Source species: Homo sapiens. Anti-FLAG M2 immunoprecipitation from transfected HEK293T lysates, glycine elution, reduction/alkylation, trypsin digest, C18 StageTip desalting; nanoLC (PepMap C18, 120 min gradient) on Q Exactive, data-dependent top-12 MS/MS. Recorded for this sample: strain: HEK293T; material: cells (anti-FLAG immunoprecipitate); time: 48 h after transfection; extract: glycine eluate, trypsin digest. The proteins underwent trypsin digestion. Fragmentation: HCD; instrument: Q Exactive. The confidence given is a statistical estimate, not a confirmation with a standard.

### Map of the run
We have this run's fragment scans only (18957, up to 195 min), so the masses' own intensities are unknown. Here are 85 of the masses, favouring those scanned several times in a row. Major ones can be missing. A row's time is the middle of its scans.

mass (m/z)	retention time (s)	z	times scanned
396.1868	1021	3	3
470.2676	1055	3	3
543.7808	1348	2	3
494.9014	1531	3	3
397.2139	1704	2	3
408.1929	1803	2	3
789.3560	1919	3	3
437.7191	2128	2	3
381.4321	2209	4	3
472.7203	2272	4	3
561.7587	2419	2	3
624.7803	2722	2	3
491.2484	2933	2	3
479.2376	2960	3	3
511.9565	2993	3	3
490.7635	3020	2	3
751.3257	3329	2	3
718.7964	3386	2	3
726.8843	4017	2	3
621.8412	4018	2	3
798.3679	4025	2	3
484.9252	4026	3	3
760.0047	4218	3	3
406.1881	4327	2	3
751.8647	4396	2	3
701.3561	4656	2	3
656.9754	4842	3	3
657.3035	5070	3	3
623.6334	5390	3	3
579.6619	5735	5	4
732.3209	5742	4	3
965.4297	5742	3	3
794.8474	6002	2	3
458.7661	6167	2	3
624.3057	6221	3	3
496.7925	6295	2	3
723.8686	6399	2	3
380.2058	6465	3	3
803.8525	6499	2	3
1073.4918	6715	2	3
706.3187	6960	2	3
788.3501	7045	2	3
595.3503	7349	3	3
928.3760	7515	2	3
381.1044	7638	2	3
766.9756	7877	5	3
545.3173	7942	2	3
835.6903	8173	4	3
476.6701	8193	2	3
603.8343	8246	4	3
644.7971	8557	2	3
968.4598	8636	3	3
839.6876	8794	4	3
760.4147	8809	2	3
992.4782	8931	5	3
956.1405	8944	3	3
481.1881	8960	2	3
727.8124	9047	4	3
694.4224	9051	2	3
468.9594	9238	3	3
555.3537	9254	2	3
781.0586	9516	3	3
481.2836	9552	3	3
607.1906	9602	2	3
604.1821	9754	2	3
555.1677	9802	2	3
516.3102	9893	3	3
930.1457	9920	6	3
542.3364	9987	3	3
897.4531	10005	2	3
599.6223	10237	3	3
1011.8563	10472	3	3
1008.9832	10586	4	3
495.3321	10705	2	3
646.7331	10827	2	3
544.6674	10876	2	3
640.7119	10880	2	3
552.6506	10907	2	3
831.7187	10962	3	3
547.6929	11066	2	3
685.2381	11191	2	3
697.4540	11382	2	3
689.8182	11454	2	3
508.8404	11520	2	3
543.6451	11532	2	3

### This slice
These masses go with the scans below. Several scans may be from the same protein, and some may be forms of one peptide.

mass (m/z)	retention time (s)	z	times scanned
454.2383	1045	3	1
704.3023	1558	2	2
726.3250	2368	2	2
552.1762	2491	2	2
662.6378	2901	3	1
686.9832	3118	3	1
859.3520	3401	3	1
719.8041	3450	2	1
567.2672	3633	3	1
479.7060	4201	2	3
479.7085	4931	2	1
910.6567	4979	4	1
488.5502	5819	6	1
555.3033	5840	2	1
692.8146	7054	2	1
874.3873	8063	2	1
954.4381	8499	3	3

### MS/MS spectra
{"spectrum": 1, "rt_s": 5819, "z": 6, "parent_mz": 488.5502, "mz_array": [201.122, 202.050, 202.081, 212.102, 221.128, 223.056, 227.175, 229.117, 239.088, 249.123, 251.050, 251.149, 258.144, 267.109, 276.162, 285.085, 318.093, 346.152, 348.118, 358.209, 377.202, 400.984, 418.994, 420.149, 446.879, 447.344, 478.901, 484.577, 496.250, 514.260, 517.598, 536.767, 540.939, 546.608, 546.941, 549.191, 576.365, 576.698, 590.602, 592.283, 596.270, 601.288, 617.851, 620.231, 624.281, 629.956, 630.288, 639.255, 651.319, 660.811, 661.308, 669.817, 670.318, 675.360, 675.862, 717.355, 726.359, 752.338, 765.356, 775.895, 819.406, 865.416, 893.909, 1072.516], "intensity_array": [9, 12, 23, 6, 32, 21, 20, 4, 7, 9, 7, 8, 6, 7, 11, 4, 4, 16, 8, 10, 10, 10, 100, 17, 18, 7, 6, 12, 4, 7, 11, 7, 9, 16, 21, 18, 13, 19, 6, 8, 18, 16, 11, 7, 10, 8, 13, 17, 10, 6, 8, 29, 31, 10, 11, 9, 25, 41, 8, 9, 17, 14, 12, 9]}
Interpreted peaks: -
Putative peptide: no peptide assigned

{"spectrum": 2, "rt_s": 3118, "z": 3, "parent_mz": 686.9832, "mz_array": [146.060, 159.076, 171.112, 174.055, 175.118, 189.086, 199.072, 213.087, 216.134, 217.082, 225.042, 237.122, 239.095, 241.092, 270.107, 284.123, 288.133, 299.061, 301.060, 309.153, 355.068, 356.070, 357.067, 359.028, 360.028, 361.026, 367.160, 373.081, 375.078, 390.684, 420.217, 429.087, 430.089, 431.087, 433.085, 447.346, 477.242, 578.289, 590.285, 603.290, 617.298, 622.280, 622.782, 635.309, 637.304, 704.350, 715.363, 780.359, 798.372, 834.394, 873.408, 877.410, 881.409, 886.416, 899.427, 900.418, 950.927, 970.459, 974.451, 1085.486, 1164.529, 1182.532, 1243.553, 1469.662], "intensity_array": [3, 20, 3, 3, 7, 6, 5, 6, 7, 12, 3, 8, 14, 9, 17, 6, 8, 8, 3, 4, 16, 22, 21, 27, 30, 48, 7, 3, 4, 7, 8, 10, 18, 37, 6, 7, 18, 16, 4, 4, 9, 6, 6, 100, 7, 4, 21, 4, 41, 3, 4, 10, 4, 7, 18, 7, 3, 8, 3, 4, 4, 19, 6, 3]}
Interpreted peaks: y1+ +R = 175.118; y4+ +SAS = 420.217; y5+ +G = 477.242; y6+ +T = 578.289; y7+ +G = 635.309; y8+ +Y = 798.372; y9+ +T = 899.427; y10+ +A = 970.459; y11+ +D = 1085.486; y12+ +P = 1182.532; y14+ +PW[Trp->Kynurenin] = 1469.662; y17++ +SSK = 886.416; y18++ +E = 950.927; b2+ +AS = 159.076; b6+ = 590.285; b8+ +PW[Trp->Kynurenin] = 877.410; b9+ +P = 974.451; y7-H2O+ = 617.298; y7-H2O++ = 309.153; y8-H2O+ = 780.359; y8-H2O++ = 390.684; y9-H2O+ = 881.409; y12-H2O+ = 1164.529; y16-NH3++ = 834.394; b3-H2O+ = 270.107; b12-H2O+ = 1243.553; b12-H2O++ = 622.280; b12-NH3++ = 622.782; int. SE-CO = 189.086; int. SE-H2O = 199.072; int. PD = 213.087; int. SK = 216.134; int. SE = 217.082; int. PDA = 284.123; int. PW[Trp->Kynurenin] = 288.133
Putative peptide: ASESSKPW[Trp->Kynurenin]PDATYGTGSASR (confidence 0.85); alternatively another sequence or form (confidence 0.15)

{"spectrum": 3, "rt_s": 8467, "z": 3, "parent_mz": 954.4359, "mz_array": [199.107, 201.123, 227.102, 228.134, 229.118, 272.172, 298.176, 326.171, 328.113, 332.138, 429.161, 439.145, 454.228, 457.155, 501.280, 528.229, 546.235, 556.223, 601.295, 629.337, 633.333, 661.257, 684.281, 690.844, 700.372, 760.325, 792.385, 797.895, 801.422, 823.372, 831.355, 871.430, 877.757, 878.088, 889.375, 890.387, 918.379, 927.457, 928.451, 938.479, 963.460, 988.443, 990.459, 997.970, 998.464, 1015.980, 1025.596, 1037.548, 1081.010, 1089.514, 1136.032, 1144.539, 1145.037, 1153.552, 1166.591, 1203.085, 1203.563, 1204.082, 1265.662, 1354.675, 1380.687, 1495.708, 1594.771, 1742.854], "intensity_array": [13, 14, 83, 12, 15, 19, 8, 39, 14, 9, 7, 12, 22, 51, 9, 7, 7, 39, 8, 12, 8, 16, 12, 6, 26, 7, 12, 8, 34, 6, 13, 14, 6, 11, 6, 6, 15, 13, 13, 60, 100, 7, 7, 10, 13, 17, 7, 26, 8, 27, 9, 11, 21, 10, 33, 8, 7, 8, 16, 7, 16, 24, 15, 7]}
Interpreted peaks: y2+ +PR = 272.172; y4+ +TQ = 501.280; y5+ +Q = 629.337; y6+ +A = 700.372; y7+ +T = 801.422; y8+ +H = 938.479; y9+ +V = 1037.548; y10+ +E = 1166.591; y11+ +V = 1265.662; y11++ = 633.333; y12+ +D = 1380.687; y12++ = 690.844; y13+ +D = 1495.708; y14+ +V = 1594.771; y14++ = 797.895; y15++ +F = 871.430; y17++ +SW[Oxidation] = 1015.980; y18++ +F = 1089.514; y19++ +Q = 1153.552; y20++ +V = 1203.085; y22+++ +PE = 877.757; b3+ +DDP = 328.113; b4+ +E = 457.155; b5+ +V = 556.223; b6+ +Q = 684.281; b7+ +F = 831.355; b8+ +S = 918.379; y16-H2O++ = 963.460; y18-NH3++ = 1081.010; y19-H2O++ = 1144.539; y19-NH3++ = 1145.037; b4-H2O+ = 439.145; a4+ = 429.161; a5+ = 528.229; a8+ = 890.387; int. PE-CO = 199.107; int. EV-CO = 201.123; int. PE = 227.102; int. VQ = 228.134; int. EV = 229.118; int. PEV = 326.171; int. PEVQ = 454.228; int. PEVQF = 601.295; y22+++ isotope = 878.088
Putative peptide: DDPEVQFSW[Oxidation]FVDDVEVHTAQTQPR (confidence 0.90)

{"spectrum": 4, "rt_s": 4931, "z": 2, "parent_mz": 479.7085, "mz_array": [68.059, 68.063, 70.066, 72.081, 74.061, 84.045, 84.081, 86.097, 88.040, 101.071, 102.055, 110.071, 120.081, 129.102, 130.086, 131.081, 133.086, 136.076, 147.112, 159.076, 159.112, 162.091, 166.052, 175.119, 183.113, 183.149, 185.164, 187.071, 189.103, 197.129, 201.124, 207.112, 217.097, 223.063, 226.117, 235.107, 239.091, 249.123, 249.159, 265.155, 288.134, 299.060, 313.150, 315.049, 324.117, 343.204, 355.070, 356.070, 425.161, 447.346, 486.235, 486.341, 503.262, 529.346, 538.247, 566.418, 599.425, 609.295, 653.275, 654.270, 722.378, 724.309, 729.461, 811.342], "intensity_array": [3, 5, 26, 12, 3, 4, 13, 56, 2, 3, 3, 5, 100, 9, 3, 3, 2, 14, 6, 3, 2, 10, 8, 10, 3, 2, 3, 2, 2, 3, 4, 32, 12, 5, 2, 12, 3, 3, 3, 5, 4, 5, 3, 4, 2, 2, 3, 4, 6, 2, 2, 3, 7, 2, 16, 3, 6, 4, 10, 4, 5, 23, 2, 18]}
Interpreted peaks: y1+ +R = 175.119; y2+ +C[Methylthio] = 324.117; y3+ +T = 425.161; y4+ +L = 538.247; y5+ +D = 653.275; y6+ +A = 724.309; y7+ +S = 811.342; b2+ +FS = 235.107; b2-H2O+ = 217.097; b3-H2O+ = 288.134; a2+ = 207.112; int. SA-CO = 131.081; int. SA = 159.076; int. AD = 187.071; imm. T = 74.061; imm. L/I = 86.097; imm. D = 88.040; imm. F = 120.081
Putative peptide: FSADLTC[Methylthio]R (confidence 0.99)

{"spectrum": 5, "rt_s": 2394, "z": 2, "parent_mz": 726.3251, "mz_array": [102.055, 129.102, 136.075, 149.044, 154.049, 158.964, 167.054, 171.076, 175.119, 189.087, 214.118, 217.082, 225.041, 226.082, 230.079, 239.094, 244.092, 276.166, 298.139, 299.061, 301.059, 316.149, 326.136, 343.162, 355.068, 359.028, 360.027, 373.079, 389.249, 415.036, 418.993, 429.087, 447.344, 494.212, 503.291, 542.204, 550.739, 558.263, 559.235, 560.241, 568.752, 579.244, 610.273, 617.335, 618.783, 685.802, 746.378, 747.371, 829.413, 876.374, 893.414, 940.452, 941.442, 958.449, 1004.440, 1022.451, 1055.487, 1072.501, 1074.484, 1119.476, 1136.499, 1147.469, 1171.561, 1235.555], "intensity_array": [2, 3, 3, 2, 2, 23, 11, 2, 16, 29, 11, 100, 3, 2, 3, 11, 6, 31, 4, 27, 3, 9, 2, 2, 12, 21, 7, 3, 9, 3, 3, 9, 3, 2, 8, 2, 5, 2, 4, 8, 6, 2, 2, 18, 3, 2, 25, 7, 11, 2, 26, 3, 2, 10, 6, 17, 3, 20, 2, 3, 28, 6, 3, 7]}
Interpreted peaks: y1+ +R = 175.119; y2+ +T = 276.166; y3+ +L = 389.249; y4+ +N = 503.291; y5+ +N = 617.335; y6+ +E = 746.378; y7+ +M[Oxidation] = 893.414; y8+ +E = 1022.451; y9+ +N = 1136.499; y9++ = 568.752; b2+ +SE = 217.082; b3+ +V = 316.149; b5+ +NE = 559.235; y7-CH4SO+ = 829.413; y8-H2O+ = 1004.440; y9-CH4SO+ = 1072.501; y9-NH3+ = 1119.476; y9-NH3++ = 560.241; y10-CH4SO+ = 1171.561; b3-H2O+ = 298.139; b5-NH3+ = 542.204; a2+ = 189.087; int. VN = 214.118; int. NE-H2O = 226.082; int. NE = 244.092; int. EVN = 343.162; imm. E = 102.055
Putative peptide: SEVNEM[Oxidation]ENNLTR (confidence 0.99)

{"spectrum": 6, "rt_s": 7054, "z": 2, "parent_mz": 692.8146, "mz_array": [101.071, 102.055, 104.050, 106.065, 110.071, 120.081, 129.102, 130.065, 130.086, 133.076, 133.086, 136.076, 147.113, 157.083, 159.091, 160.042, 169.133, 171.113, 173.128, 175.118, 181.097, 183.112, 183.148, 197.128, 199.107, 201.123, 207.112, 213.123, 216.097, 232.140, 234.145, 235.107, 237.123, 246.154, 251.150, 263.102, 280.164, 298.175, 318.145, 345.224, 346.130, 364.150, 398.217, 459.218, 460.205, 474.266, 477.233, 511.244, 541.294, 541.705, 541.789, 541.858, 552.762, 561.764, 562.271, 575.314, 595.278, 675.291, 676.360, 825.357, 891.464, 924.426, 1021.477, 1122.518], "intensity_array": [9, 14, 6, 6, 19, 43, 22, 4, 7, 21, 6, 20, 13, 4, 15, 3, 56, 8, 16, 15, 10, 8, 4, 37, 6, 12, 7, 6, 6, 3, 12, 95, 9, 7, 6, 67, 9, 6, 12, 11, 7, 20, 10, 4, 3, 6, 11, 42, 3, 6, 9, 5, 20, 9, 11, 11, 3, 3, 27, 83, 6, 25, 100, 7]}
Interpreted peaks: y1+ +R = 175.118; y2+ +G = 232.140; y3+ +L = 345.224; y4+ +E = 474.266; y5+ +T = 575.314; y6+ +T = 676.360; y7+ +C[Methylthio] = 825.357; y8+ +V = 924.426; y9+ +P = 1021.477; y9++ = 511.244; y10+ +T = 1122.518; y10++ = 561.764; b2+ +DF = 263.102; b3+ +T = 364.150; y10-H2O++ = 552.762; a2+ = 235.107; int. PV-CO = 169.133; int. LG = 171.113; int. TP-H2O = 181.097; int. PV = 197.128; int. TP = 199.107; int. TPV-H2O = 280.164; int. TPV = 298.175; imm. E = 102.055; imm. F = 120.081
Putative peptide: DFTPVC[Methylthio]TTELGR (confidence 0.99)

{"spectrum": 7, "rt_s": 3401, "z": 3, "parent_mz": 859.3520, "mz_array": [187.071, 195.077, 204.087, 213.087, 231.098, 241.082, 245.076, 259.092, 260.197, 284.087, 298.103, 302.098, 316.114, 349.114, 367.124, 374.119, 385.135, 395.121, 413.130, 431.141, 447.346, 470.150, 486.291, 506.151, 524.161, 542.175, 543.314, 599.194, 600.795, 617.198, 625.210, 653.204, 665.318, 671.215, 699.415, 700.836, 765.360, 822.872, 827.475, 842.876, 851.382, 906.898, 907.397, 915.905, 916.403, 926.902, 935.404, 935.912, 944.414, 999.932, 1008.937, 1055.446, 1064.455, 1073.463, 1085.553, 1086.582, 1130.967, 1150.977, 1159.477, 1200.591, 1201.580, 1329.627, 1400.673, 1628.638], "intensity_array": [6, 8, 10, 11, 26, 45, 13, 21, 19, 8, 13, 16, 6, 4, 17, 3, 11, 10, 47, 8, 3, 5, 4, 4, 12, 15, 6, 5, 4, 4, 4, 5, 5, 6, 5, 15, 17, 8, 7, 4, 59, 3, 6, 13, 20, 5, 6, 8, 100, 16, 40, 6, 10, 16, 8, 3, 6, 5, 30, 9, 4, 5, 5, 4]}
Interpreted peaks: y2+ +LK = 260.197; y4+ +PE = 486.291; y5+ +G = 543.314; y6+ +R = 699.415; y7+ +Q = 827.475; y9+ +EE = 1085.553; y10+ +D = 1200.591; y10++ = 600.795; y11+ +E = 1329.627; y11++ = 665.318; y12+ +A = 1400.673; y12++ = 700.836; y13++ +E = 765.360; y14++ +D = 822.872; y15++ +G = 851.382; y16++ +E = 915.905; y17++ +G = 944.414; y18++ +E = 1008.937; y19++ +E = 1073.463; y20++ +D = 1130.967; y21++ +G = 1159.477; b2+ +EE = 259.092; b3+ +G = 316.114; b4+ +D = 431.141; y15-NH3++ = 842.876; y16-H2O++ = 906.898; y16-NH3++ = 907.397; y17-H2O++ = 935.404; y18-H2O++ = 999.932; y19-H2O++ = 1064.455; y21-NH3++ = 1150.977; b2-H2O+ = 241.082; b3-H2O+ = 298.103; b4-H2O+ = 413.130; b5-H2O+ = 542.175; b6-H2O+ = 671.215; a2+ = 231.098; int. EG = 187.071; int. DE = 245.076; int. EGD-H2O = 284.087; int. EGD = 302.098; int. DEE = 374.119; y16++ isotope = 916.403; y17-H2O++ isotope = 935.912
Putative peptide: EEGDEEGEGDEAEDEEQRGPELK (confidence 0.99)

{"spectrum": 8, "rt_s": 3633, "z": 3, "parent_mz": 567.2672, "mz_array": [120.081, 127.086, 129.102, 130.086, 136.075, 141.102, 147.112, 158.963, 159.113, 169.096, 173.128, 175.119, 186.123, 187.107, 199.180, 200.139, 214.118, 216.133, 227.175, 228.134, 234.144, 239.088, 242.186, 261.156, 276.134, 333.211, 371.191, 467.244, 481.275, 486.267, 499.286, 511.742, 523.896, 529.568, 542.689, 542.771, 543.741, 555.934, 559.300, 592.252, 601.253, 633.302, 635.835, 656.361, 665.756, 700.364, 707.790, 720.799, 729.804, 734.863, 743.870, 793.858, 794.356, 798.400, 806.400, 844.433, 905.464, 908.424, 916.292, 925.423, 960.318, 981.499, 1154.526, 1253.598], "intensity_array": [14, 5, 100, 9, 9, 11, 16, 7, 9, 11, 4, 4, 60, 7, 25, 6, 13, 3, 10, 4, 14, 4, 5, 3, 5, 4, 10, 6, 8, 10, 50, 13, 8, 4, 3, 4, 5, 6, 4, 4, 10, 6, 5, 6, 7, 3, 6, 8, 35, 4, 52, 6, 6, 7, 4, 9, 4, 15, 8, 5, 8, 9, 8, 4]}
Interpreted peaks: y1+ +K = 147.112; y14++ = 729.804; y15++ +K = 793.858; y15+++ = 529.568; b2+ +LK = 242.186; b5+ +GEA = 499.286; b10++ = 543.741; b11++ +D = 601.253; y1-H2O+ = 129.102; y1-NH3+ = 130.086; y2-H2O+ = 200.139; y14-H2O++ = 720.799; b3-H2O++ = 141.102; b5-H2O+ = 481.275; b11-H2O++ = 592.252; imm. F = 120.081; y15++ isotope = 794.356
Putative peptide: LKGEATVSFDDPPSAK, carrying a calcium ion in place of two protons (+37.947 Da) at an undetermined site (confidence 0.40); alternatively another sequence or form (confidence 0.60)

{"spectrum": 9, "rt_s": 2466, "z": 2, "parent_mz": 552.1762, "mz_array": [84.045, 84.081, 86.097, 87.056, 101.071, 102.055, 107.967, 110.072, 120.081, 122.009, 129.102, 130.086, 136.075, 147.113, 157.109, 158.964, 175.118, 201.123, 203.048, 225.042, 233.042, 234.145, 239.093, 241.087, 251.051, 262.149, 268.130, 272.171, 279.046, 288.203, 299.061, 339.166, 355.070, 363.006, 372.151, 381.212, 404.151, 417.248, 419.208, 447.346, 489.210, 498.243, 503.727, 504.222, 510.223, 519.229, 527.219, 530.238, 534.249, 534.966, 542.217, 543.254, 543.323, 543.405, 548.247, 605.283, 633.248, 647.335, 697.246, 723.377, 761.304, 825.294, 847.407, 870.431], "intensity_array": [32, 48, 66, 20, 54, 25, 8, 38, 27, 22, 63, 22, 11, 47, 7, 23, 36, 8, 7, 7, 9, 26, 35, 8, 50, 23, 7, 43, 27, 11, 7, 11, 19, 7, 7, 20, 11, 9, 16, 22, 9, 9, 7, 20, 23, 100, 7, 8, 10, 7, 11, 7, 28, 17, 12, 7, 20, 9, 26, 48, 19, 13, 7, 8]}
Interpreted peaks: y1+ +R = 175.118; y2+ +P = 272.171; y3+ +M[Oxidation] = 419.208; y4+ +E = 548.247; y5+ +C[Methylthio] = 697.246; b2+ +C[Methylthio]E = 279.046; y1-H2O+ = 157.109; y4-H2O+ = 530.238; y5-CH4SO+ = 633.248; y6-CH4SO+ = 761.304; y6-H2O++ = 404.151; a1+ = 122.009; a2+ = 251.051; imm. E-H2O = 84.045; imm. Q = 101.071; imm. E = 102.055
Putative peptide: C[Methylthio]EQC[Methylthio]EM[Oxidation]PR (confidence 0.99)

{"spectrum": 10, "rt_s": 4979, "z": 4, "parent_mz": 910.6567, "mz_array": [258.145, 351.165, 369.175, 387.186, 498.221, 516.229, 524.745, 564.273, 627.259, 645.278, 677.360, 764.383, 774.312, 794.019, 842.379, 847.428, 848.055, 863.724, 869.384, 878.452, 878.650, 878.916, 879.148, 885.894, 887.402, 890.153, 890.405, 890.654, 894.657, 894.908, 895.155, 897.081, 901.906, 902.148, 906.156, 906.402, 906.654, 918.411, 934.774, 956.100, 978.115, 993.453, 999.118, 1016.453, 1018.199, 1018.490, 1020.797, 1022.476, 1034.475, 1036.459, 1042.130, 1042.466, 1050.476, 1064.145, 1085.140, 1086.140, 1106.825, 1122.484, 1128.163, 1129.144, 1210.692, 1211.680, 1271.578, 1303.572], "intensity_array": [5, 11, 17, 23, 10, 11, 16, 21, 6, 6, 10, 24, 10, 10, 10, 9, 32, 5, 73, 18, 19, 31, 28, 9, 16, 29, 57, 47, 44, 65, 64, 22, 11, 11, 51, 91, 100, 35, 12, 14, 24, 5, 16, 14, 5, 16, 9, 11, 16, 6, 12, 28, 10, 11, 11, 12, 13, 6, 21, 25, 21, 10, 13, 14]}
Interpreted peaks: y6+ = 564.273; y7+ +I = 677.360; y8+ +S = 764.383; y10++ +HM[Oxidation] = 524.745; y21+++ = 794.019; y23++ +PE = 1303.572; y23+++ = 869.384; y24+++ +F = 918.411; y25+++ +L = 956.100; y26+++ +E = 999.118; y27+++ +E = 1042.130; y28+++ +E = 1085.140; y29+++ +E = 1128.163; b2+ +EK = 258.145; b3+ +E = 387.186; b4+ +E = 516.229; b5+ +E = 645.278; b6+ +E = 774.312; b7+ +L = 887.402; b8+ +F = 1034.475; y9-CH4SO+ = 847.428; y23-CH4SO++ = 1271.578; b3-H2O+ = 369.175; b4-H2O+ = 498.221; b5-H2O+ = 627.259; b8-H2O+ = 1016.453; precursor-CH4SO++++ = 894.657; precursor-H2O++++ = 906.156; precursor-NH3++++ = 906.402; precursor-CH4SO++++ isotope = 894.908; precursor-CH4SO++++ 2nd isotope = 895.155; precursor-NH3++++ isotope = 906.654; y27+++ isotope = 1042.466
Putative peptide: EKEEEELFPESERPEM[Oxidation]LSEQEHM[Oxidation]SISGSSAR (confidence 0.90)

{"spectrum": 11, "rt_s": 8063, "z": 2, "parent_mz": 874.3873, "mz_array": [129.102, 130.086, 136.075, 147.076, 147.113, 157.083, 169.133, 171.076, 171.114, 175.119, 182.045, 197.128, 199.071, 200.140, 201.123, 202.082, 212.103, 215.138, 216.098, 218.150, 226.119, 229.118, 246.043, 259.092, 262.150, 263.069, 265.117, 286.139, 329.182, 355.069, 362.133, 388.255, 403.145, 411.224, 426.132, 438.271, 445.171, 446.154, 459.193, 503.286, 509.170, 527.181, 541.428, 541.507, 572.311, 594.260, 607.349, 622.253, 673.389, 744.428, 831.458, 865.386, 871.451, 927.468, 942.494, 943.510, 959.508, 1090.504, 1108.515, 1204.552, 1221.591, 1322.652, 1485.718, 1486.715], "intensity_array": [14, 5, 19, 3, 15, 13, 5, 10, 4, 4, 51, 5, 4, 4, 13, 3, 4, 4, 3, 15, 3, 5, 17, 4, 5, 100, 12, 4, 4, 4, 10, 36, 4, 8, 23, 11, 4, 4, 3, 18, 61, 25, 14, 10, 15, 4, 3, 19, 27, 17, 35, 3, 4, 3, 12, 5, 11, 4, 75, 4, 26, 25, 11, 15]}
Interpreted peaks: y1+ +K = 147.113; y2+ +A = 218.150; y4+ +GL = 388.255; y5+ +D = 503.286; y7+ +GL = 673.389; y8+ +A = 744.428; y9+ +S = 831.458; y10+ +Q = 959.508; y11+ +C[Methylthio] = 1108.515; y12+ +I = 1221.591; y13+ +T = 1322.652; y14+ +Y = 1485.718; b2+ +DM[Oxidation] = 263.069; b3+ +Y = 426.132; b4+ +T = 527.181; y1-H2O+ = 129.102; y1-NH3+ = 130.086; y2-H2O+ = 200.140; y2-NH3+ = 201.123; y10-NH3+ = 942.494; y11-H2O+ = 1090.504; y12-NH3+ = 1204.552; b2-CH4SO+ = 199.071; b3-CH4SO+ = 362.133; b4-H2O+ = 509.170; b5-H2O+ = 622.253; precursor-H2O++ = 865.386; int. GL = 171.114; int. TI-H2O = 197.128; int. TI = 215.138; int. QS = 216.098; int. LD = 229.118; int. YT = 265.117; int. GLD = 286.139; int. SAGL = 329.182; imm. Y = 136.075; y14+ isotope = 1486.715
Putative peptide: DM[Oxidation]YTIC[Methylthio]QSAGLDGLAK (confidence 0.99)

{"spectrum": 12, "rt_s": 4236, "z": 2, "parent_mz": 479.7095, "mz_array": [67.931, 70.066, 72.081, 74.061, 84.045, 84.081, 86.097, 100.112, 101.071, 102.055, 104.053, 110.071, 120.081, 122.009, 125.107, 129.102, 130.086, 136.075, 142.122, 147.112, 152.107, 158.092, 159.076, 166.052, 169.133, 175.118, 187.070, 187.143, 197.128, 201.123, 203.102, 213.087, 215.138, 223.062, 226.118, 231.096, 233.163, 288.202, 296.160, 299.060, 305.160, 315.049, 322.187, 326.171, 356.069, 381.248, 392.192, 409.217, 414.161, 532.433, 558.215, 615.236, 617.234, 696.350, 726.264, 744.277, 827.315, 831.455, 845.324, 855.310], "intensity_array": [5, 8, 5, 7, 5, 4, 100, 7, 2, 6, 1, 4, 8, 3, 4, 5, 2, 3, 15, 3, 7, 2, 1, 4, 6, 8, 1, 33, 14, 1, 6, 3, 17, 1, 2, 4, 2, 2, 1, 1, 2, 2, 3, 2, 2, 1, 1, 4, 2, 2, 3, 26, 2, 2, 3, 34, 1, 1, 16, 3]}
Interpreted peaks: y1+ +R = 175.118; y2+ +F = 322.187; y3+ +S = 409.217; y4+ +C[Methylthio] = 558.215; y5+ +G = 615.236; y6+ +E = 744.277; y7+ +T = 845.324; b2+ +LT = 215.138; y1-NH3+ = 158.092; y2-NH3+ = 305.160; y3-NH3+ = 392.192; y6-H2O+ = 726.264; y7-H2O+ = 827.315; y7-H2O++ = 414.161; b2-H2O+ = 197.128; b3-H2O+ = 326.171; a2+ = 187.143; int. EG-CO = 159.076; int. EG = 187.070; int. TE-CO = 203.102; int. TE-H2O = 213.087; int. TE = 231.096; imm. T = 74.061; imm. E-H2O = 84.045; imm. L/I = 86.097; imm. E = 102.055; imm. F = 120.081
Putative peptide: LTEGC[Methylthio]SFR (confidence 0.99)

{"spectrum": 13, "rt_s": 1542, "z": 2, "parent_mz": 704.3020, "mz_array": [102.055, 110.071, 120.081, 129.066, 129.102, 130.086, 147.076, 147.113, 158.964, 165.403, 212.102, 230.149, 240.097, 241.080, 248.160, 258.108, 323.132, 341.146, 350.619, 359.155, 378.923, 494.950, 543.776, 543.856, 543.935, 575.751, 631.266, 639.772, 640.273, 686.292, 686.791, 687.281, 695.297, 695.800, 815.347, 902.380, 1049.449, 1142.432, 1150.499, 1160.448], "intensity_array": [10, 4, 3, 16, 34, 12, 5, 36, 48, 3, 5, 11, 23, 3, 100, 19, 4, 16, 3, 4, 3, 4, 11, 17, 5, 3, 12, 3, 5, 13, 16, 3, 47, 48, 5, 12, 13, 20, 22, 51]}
Interpreted peaks: y1+ +K = 147.113; y2+ +T = 248.160; y8+ = 815.347; y9+ +S = 902.380; y10+ +F = 1049.449; y11+ +T = 1150.499; y11++ = 575.751; b2+ +EQ = 258.108; b3+ +T = 359.155; b11+ = 1160.448; y1-H2O+ = 129.102; y1-NH3+ = 130.086; y2-H2O+ = 230.149; y12-NH3++ = 631.266; b2-H2O+ = 240.097; b2-NH3+ = 241.080; b3-H2O+ = 341.146; b11-H2O+ = 1142.432; a1+ = 102.055; precursor-H2O++ = 695.297; imm. F = 120.081; precursor-H2O++ isotope = 695.800
Putative peptide: EQTFSGGTSQDTK plus a sodium ion in place of a proton (+21.982 Da), site not determined (confidence 0.90)

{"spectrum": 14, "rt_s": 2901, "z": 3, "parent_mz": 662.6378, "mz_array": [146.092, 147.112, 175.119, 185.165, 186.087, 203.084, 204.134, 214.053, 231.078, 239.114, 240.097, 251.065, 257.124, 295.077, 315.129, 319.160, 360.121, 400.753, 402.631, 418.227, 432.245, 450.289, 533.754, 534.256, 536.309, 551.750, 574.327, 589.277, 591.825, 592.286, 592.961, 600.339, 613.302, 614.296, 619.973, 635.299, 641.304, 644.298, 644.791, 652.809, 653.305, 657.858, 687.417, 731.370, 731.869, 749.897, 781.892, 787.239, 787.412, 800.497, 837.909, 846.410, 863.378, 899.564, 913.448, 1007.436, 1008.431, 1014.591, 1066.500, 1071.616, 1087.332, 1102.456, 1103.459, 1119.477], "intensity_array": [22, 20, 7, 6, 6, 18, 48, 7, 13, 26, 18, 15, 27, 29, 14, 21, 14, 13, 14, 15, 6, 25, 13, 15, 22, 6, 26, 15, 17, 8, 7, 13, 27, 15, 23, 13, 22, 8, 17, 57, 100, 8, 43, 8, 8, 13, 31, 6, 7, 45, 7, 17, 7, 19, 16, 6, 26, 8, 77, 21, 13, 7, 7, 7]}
Interpreted peaks: y1+ +K = 147.112; y4+ +PSS = 418.227; y5+ +R = 574.327; y6+ +I = 687.417; y7+ +I = 800.497; y7++ = 400.753; y8+ +V = 899.564; y8++ = 450.289; y9+ +D = 1014.591; y10+ +G = 1071.616; y10++ = 536.309; y11++ +Q = 600.339; y12++ +D = 657.858; y13++ +M[Oxidation] = 731.370; y14++ +T = 781.892; y15++ +E = 846.410; b2+ +M[Dioxidation]M = 295.077; b6+ = 787.239; b9+ +QGD = 1087.332; y11-NH3++ = 591.825; y14-CH4SO++ = 749.897; y15-NH3++ = 837.909; precursor-CH4SO+++ = 641.304; y13++ isotope = 731.869
Putative peptide: M[Dioxidation]METM[Oxidation]DQGDVIIRPSSK (confidence 0.55); alternatively MM[Dioxidation]ETM[Oxidation]DQGDVIIRPSSK (confidence 0.35)
These differ only in where the modification sits.

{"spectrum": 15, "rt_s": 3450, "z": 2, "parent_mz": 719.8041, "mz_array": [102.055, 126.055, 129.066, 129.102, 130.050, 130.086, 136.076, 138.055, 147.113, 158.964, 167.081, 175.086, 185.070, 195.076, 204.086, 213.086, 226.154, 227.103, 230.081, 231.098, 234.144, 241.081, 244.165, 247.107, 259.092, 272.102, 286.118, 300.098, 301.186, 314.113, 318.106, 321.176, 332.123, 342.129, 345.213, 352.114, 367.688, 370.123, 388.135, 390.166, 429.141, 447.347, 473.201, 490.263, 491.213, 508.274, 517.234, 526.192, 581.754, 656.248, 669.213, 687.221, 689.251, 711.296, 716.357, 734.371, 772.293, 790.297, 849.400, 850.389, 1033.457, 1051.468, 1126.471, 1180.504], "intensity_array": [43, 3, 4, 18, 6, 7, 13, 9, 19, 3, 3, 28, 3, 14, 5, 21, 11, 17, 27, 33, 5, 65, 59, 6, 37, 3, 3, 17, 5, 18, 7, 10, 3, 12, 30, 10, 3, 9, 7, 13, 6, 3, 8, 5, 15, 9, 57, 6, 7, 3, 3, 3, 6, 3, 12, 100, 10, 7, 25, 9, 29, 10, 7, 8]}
Interpreted peaks: y1+ +K = 147.113; y2+ +P = 244.165; y3+ +T = 345.213; y4+ +Y = 508.274; y6+ +PE = 734.371; y6++ = 367.688; y7+ +D = 849.400; y8+ +W[Oxidation] = 1051.468; y9+ +E = 1180.504; b2+ +EE = 259.092; b3+ +E = 388.135; y1-H2O+ = 129.102; y1-NH3+ = 130.086; y2-H2O+ = 226.154; y4-H2O+ = 490.263; y6-H2O+ = 716.357; y8-H2O+ = 1033.457; y8-H2O++ = 517.234; y9-H2O++ = 581.754; b2-H2O+ = 241.081; b3-H2O+ = 370.123; b5-H2O+ = 687.221; a1+ = 102.055; a2+ = 231.098; precursor-NH3++ = 711.296; int. DP = 213.086; int. PE = 227.103; int. EW[Oxidation]-H2O = 314.113; int. W[Oxidation]D = 318.106; int. EW[Oxidation] = 332.123; int. DPE = 342.129; int. PEY = 390.166; int. PEYT = 491.213; imm. Y = 136.076
Putative peptide: EEEW[Oxidation]DPEYTPK (confidence 0.90)

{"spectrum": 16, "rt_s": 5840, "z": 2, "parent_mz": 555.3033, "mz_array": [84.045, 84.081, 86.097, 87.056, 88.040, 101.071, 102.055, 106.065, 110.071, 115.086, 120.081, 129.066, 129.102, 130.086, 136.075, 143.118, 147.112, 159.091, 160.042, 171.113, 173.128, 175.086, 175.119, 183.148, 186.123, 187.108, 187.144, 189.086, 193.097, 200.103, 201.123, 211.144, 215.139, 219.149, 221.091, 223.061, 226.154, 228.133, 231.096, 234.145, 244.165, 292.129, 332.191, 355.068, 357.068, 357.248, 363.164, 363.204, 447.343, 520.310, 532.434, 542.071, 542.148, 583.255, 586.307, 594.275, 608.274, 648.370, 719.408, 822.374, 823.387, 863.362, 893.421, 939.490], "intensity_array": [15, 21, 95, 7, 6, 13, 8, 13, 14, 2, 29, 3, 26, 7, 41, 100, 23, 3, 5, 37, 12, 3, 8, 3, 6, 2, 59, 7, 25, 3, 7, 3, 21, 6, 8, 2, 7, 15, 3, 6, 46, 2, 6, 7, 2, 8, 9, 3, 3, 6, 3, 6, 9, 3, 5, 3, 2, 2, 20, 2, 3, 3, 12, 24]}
Interpreted peaks: y1+ +K = 147.112; y2+ +P = 244.165; y3+ +L = 357.248; y4+ +Y = 520.310; y5+ +Q = 648.370; y6+ +A = 719.408; y8+ +GY = 939.490; b2+ +GL = 171.113; b3+ +G = 228.133; y1-H2O+ = 129.102; y1-NH3+ = 130.086; y2-H2O+ = 226.154; a2+ = 143.118; int. LP-CO = 183.148; int. GY-CO = 193.097; int. AQ = 200.103; int. LP = 211.144; int. GY = 221.091; int. QY = 292.129; int. YAQ = 363.164; imm. Q-NH3 = 84.045; imm. K-NH3 = 84.081; imm. L/I = 86.097; imm. Q = 101.071; imm. Y = 136.075
Putative peptide: GLGYAQYLPK (confidence 0.99)

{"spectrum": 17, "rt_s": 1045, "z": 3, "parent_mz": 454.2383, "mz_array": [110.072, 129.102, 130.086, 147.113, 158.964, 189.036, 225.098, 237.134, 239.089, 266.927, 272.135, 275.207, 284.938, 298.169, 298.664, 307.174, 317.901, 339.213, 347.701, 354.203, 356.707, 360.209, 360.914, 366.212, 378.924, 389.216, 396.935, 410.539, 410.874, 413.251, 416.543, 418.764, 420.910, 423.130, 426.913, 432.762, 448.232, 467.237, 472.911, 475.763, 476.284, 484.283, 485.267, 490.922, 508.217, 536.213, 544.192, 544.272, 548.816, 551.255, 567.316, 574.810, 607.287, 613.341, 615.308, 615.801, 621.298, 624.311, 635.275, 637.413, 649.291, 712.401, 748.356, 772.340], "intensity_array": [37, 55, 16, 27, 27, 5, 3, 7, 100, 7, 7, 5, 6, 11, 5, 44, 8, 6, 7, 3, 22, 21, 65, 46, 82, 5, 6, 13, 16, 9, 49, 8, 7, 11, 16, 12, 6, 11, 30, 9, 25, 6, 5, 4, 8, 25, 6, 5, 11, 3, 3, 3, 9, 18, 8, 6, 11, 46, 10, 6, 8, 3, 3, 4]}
Interpreted peaks: y1+ +K = 147.113; y2+ +K = 275.207; y4+ +SN = 476.284; y5+ +H = 613.341; y5++ = 307.174; y6+ +V = 712.401; y6++ = 356.707; y7++ +L = 413.251; y9++ +RD = 548.816; y9+++ = 366.212; y10++ +C[Trioxidation] = 624.311; y10+++ = 416.543; b4+ = 536.213; b5+ +L = 649.291; b6+ +V = 748.356; y1-H2O+ = 129.102; y1-NH3+ = 130.086; y5-H2O++ = 298.169; y5-NH3++ = 298.664; y6-H2O++ = 347.701; y10-H2O++ = 615.308; y10-NH3++ = 615.801; a4+ = 508.217; a5+ = 621.298; precursor-H2O+++ = 448.232; int. C[Trioxidation]RD = 423.130; int. HSNK = 467.237; imm. H = 110.072
Putative peptide: LC[Trioxidation]RDLVHSNKK (confidence 0.90)

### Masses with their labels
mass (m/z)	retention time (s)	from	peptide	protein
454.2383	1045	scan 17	LC[Trioxidation]RDLVHSNKK	THRAP3
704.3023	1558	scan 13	EQTFSGGTSQDTK + a sodium ion in place of a proton (+21.982 Da) (site open)	THRAP3
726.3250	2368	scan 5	SEVNEM[Oxidation]ENNLTR	TAB2
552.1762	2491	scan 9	C[Methylthio]EQC[Methylthio]EM[Oxidation]PR	TAB2 (or a close relative)
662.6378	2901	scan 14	M[Dioxidation]METM[Oxidation]DQGDVIIRPSSK (site uncertain)	SUPT6H
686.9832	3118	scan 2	ASESSKPW[Trp->Kynurenin]PDATYGTGSASR	THRAP3
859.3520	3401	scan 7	EEGDEEGEGDEAEDEEQRGPELK	SUPT6H
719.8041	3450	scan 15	EEEW[Oxidation]DPEYTPK	THRAP3 (or a close relative)
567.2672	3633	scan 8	LKGEATVSFDDPPSAK plus a calcium ion in place of two protons (+37.947 Da), site not determined (only a guess)	FUS, if the peptide is right
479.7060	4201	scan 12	LTEGC[Methylthio]SFR	RPS27 (or a close relative)
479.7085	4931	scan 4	FSADLTC[Methylthio]R	SUPT6H
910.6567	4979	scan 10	EKEEEELFPESERPEM[Oxidation]LSEQEHM[Oxidation]SISGSSAR	PUF60
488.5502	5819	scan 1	unlabelled	-
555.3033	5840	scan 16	GLGYAQYLPK	AFG3L2
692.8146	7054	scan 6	DFTPVC[Methylthio]TTELGR	PRDX6
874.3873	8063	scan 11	DM[Oxidation]YTIC[Methylthio]QSAGLDGLAK	SUPT6H
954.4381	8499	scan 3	DDPEVQFSW[Oxidation]FVDDVEVHTAQTQPR	-

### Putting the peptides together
- Scans 2, 13, 15 and 17: 4 peptides of Thyroid hormone receptor-associated protein 3 (THRAP3, Q9Y2W1). These scans cover residues 203-235, 593-603 and 866-876 of its 955 residues. 1 of the peptides could also come from a close relative.
- Scans 4, 7, 11 and 14: 4 peptides of Transcription elongation factor SPT6 (SUPT6H, Q7KZ85). These scans cover residues 494-516, 522-537, 1275-1282 and 1346-1362 of its 1726 residues.
- Scans 5 and 9: 2 peptides of TGF-beta-activated kinase 1 and MAP3K7-binding protein 2 (TAB2, Q9NYJ8). These scans cover residues 563-574 and 684-691 of its 693 residues. 1 of the peptides could also come from a close relative.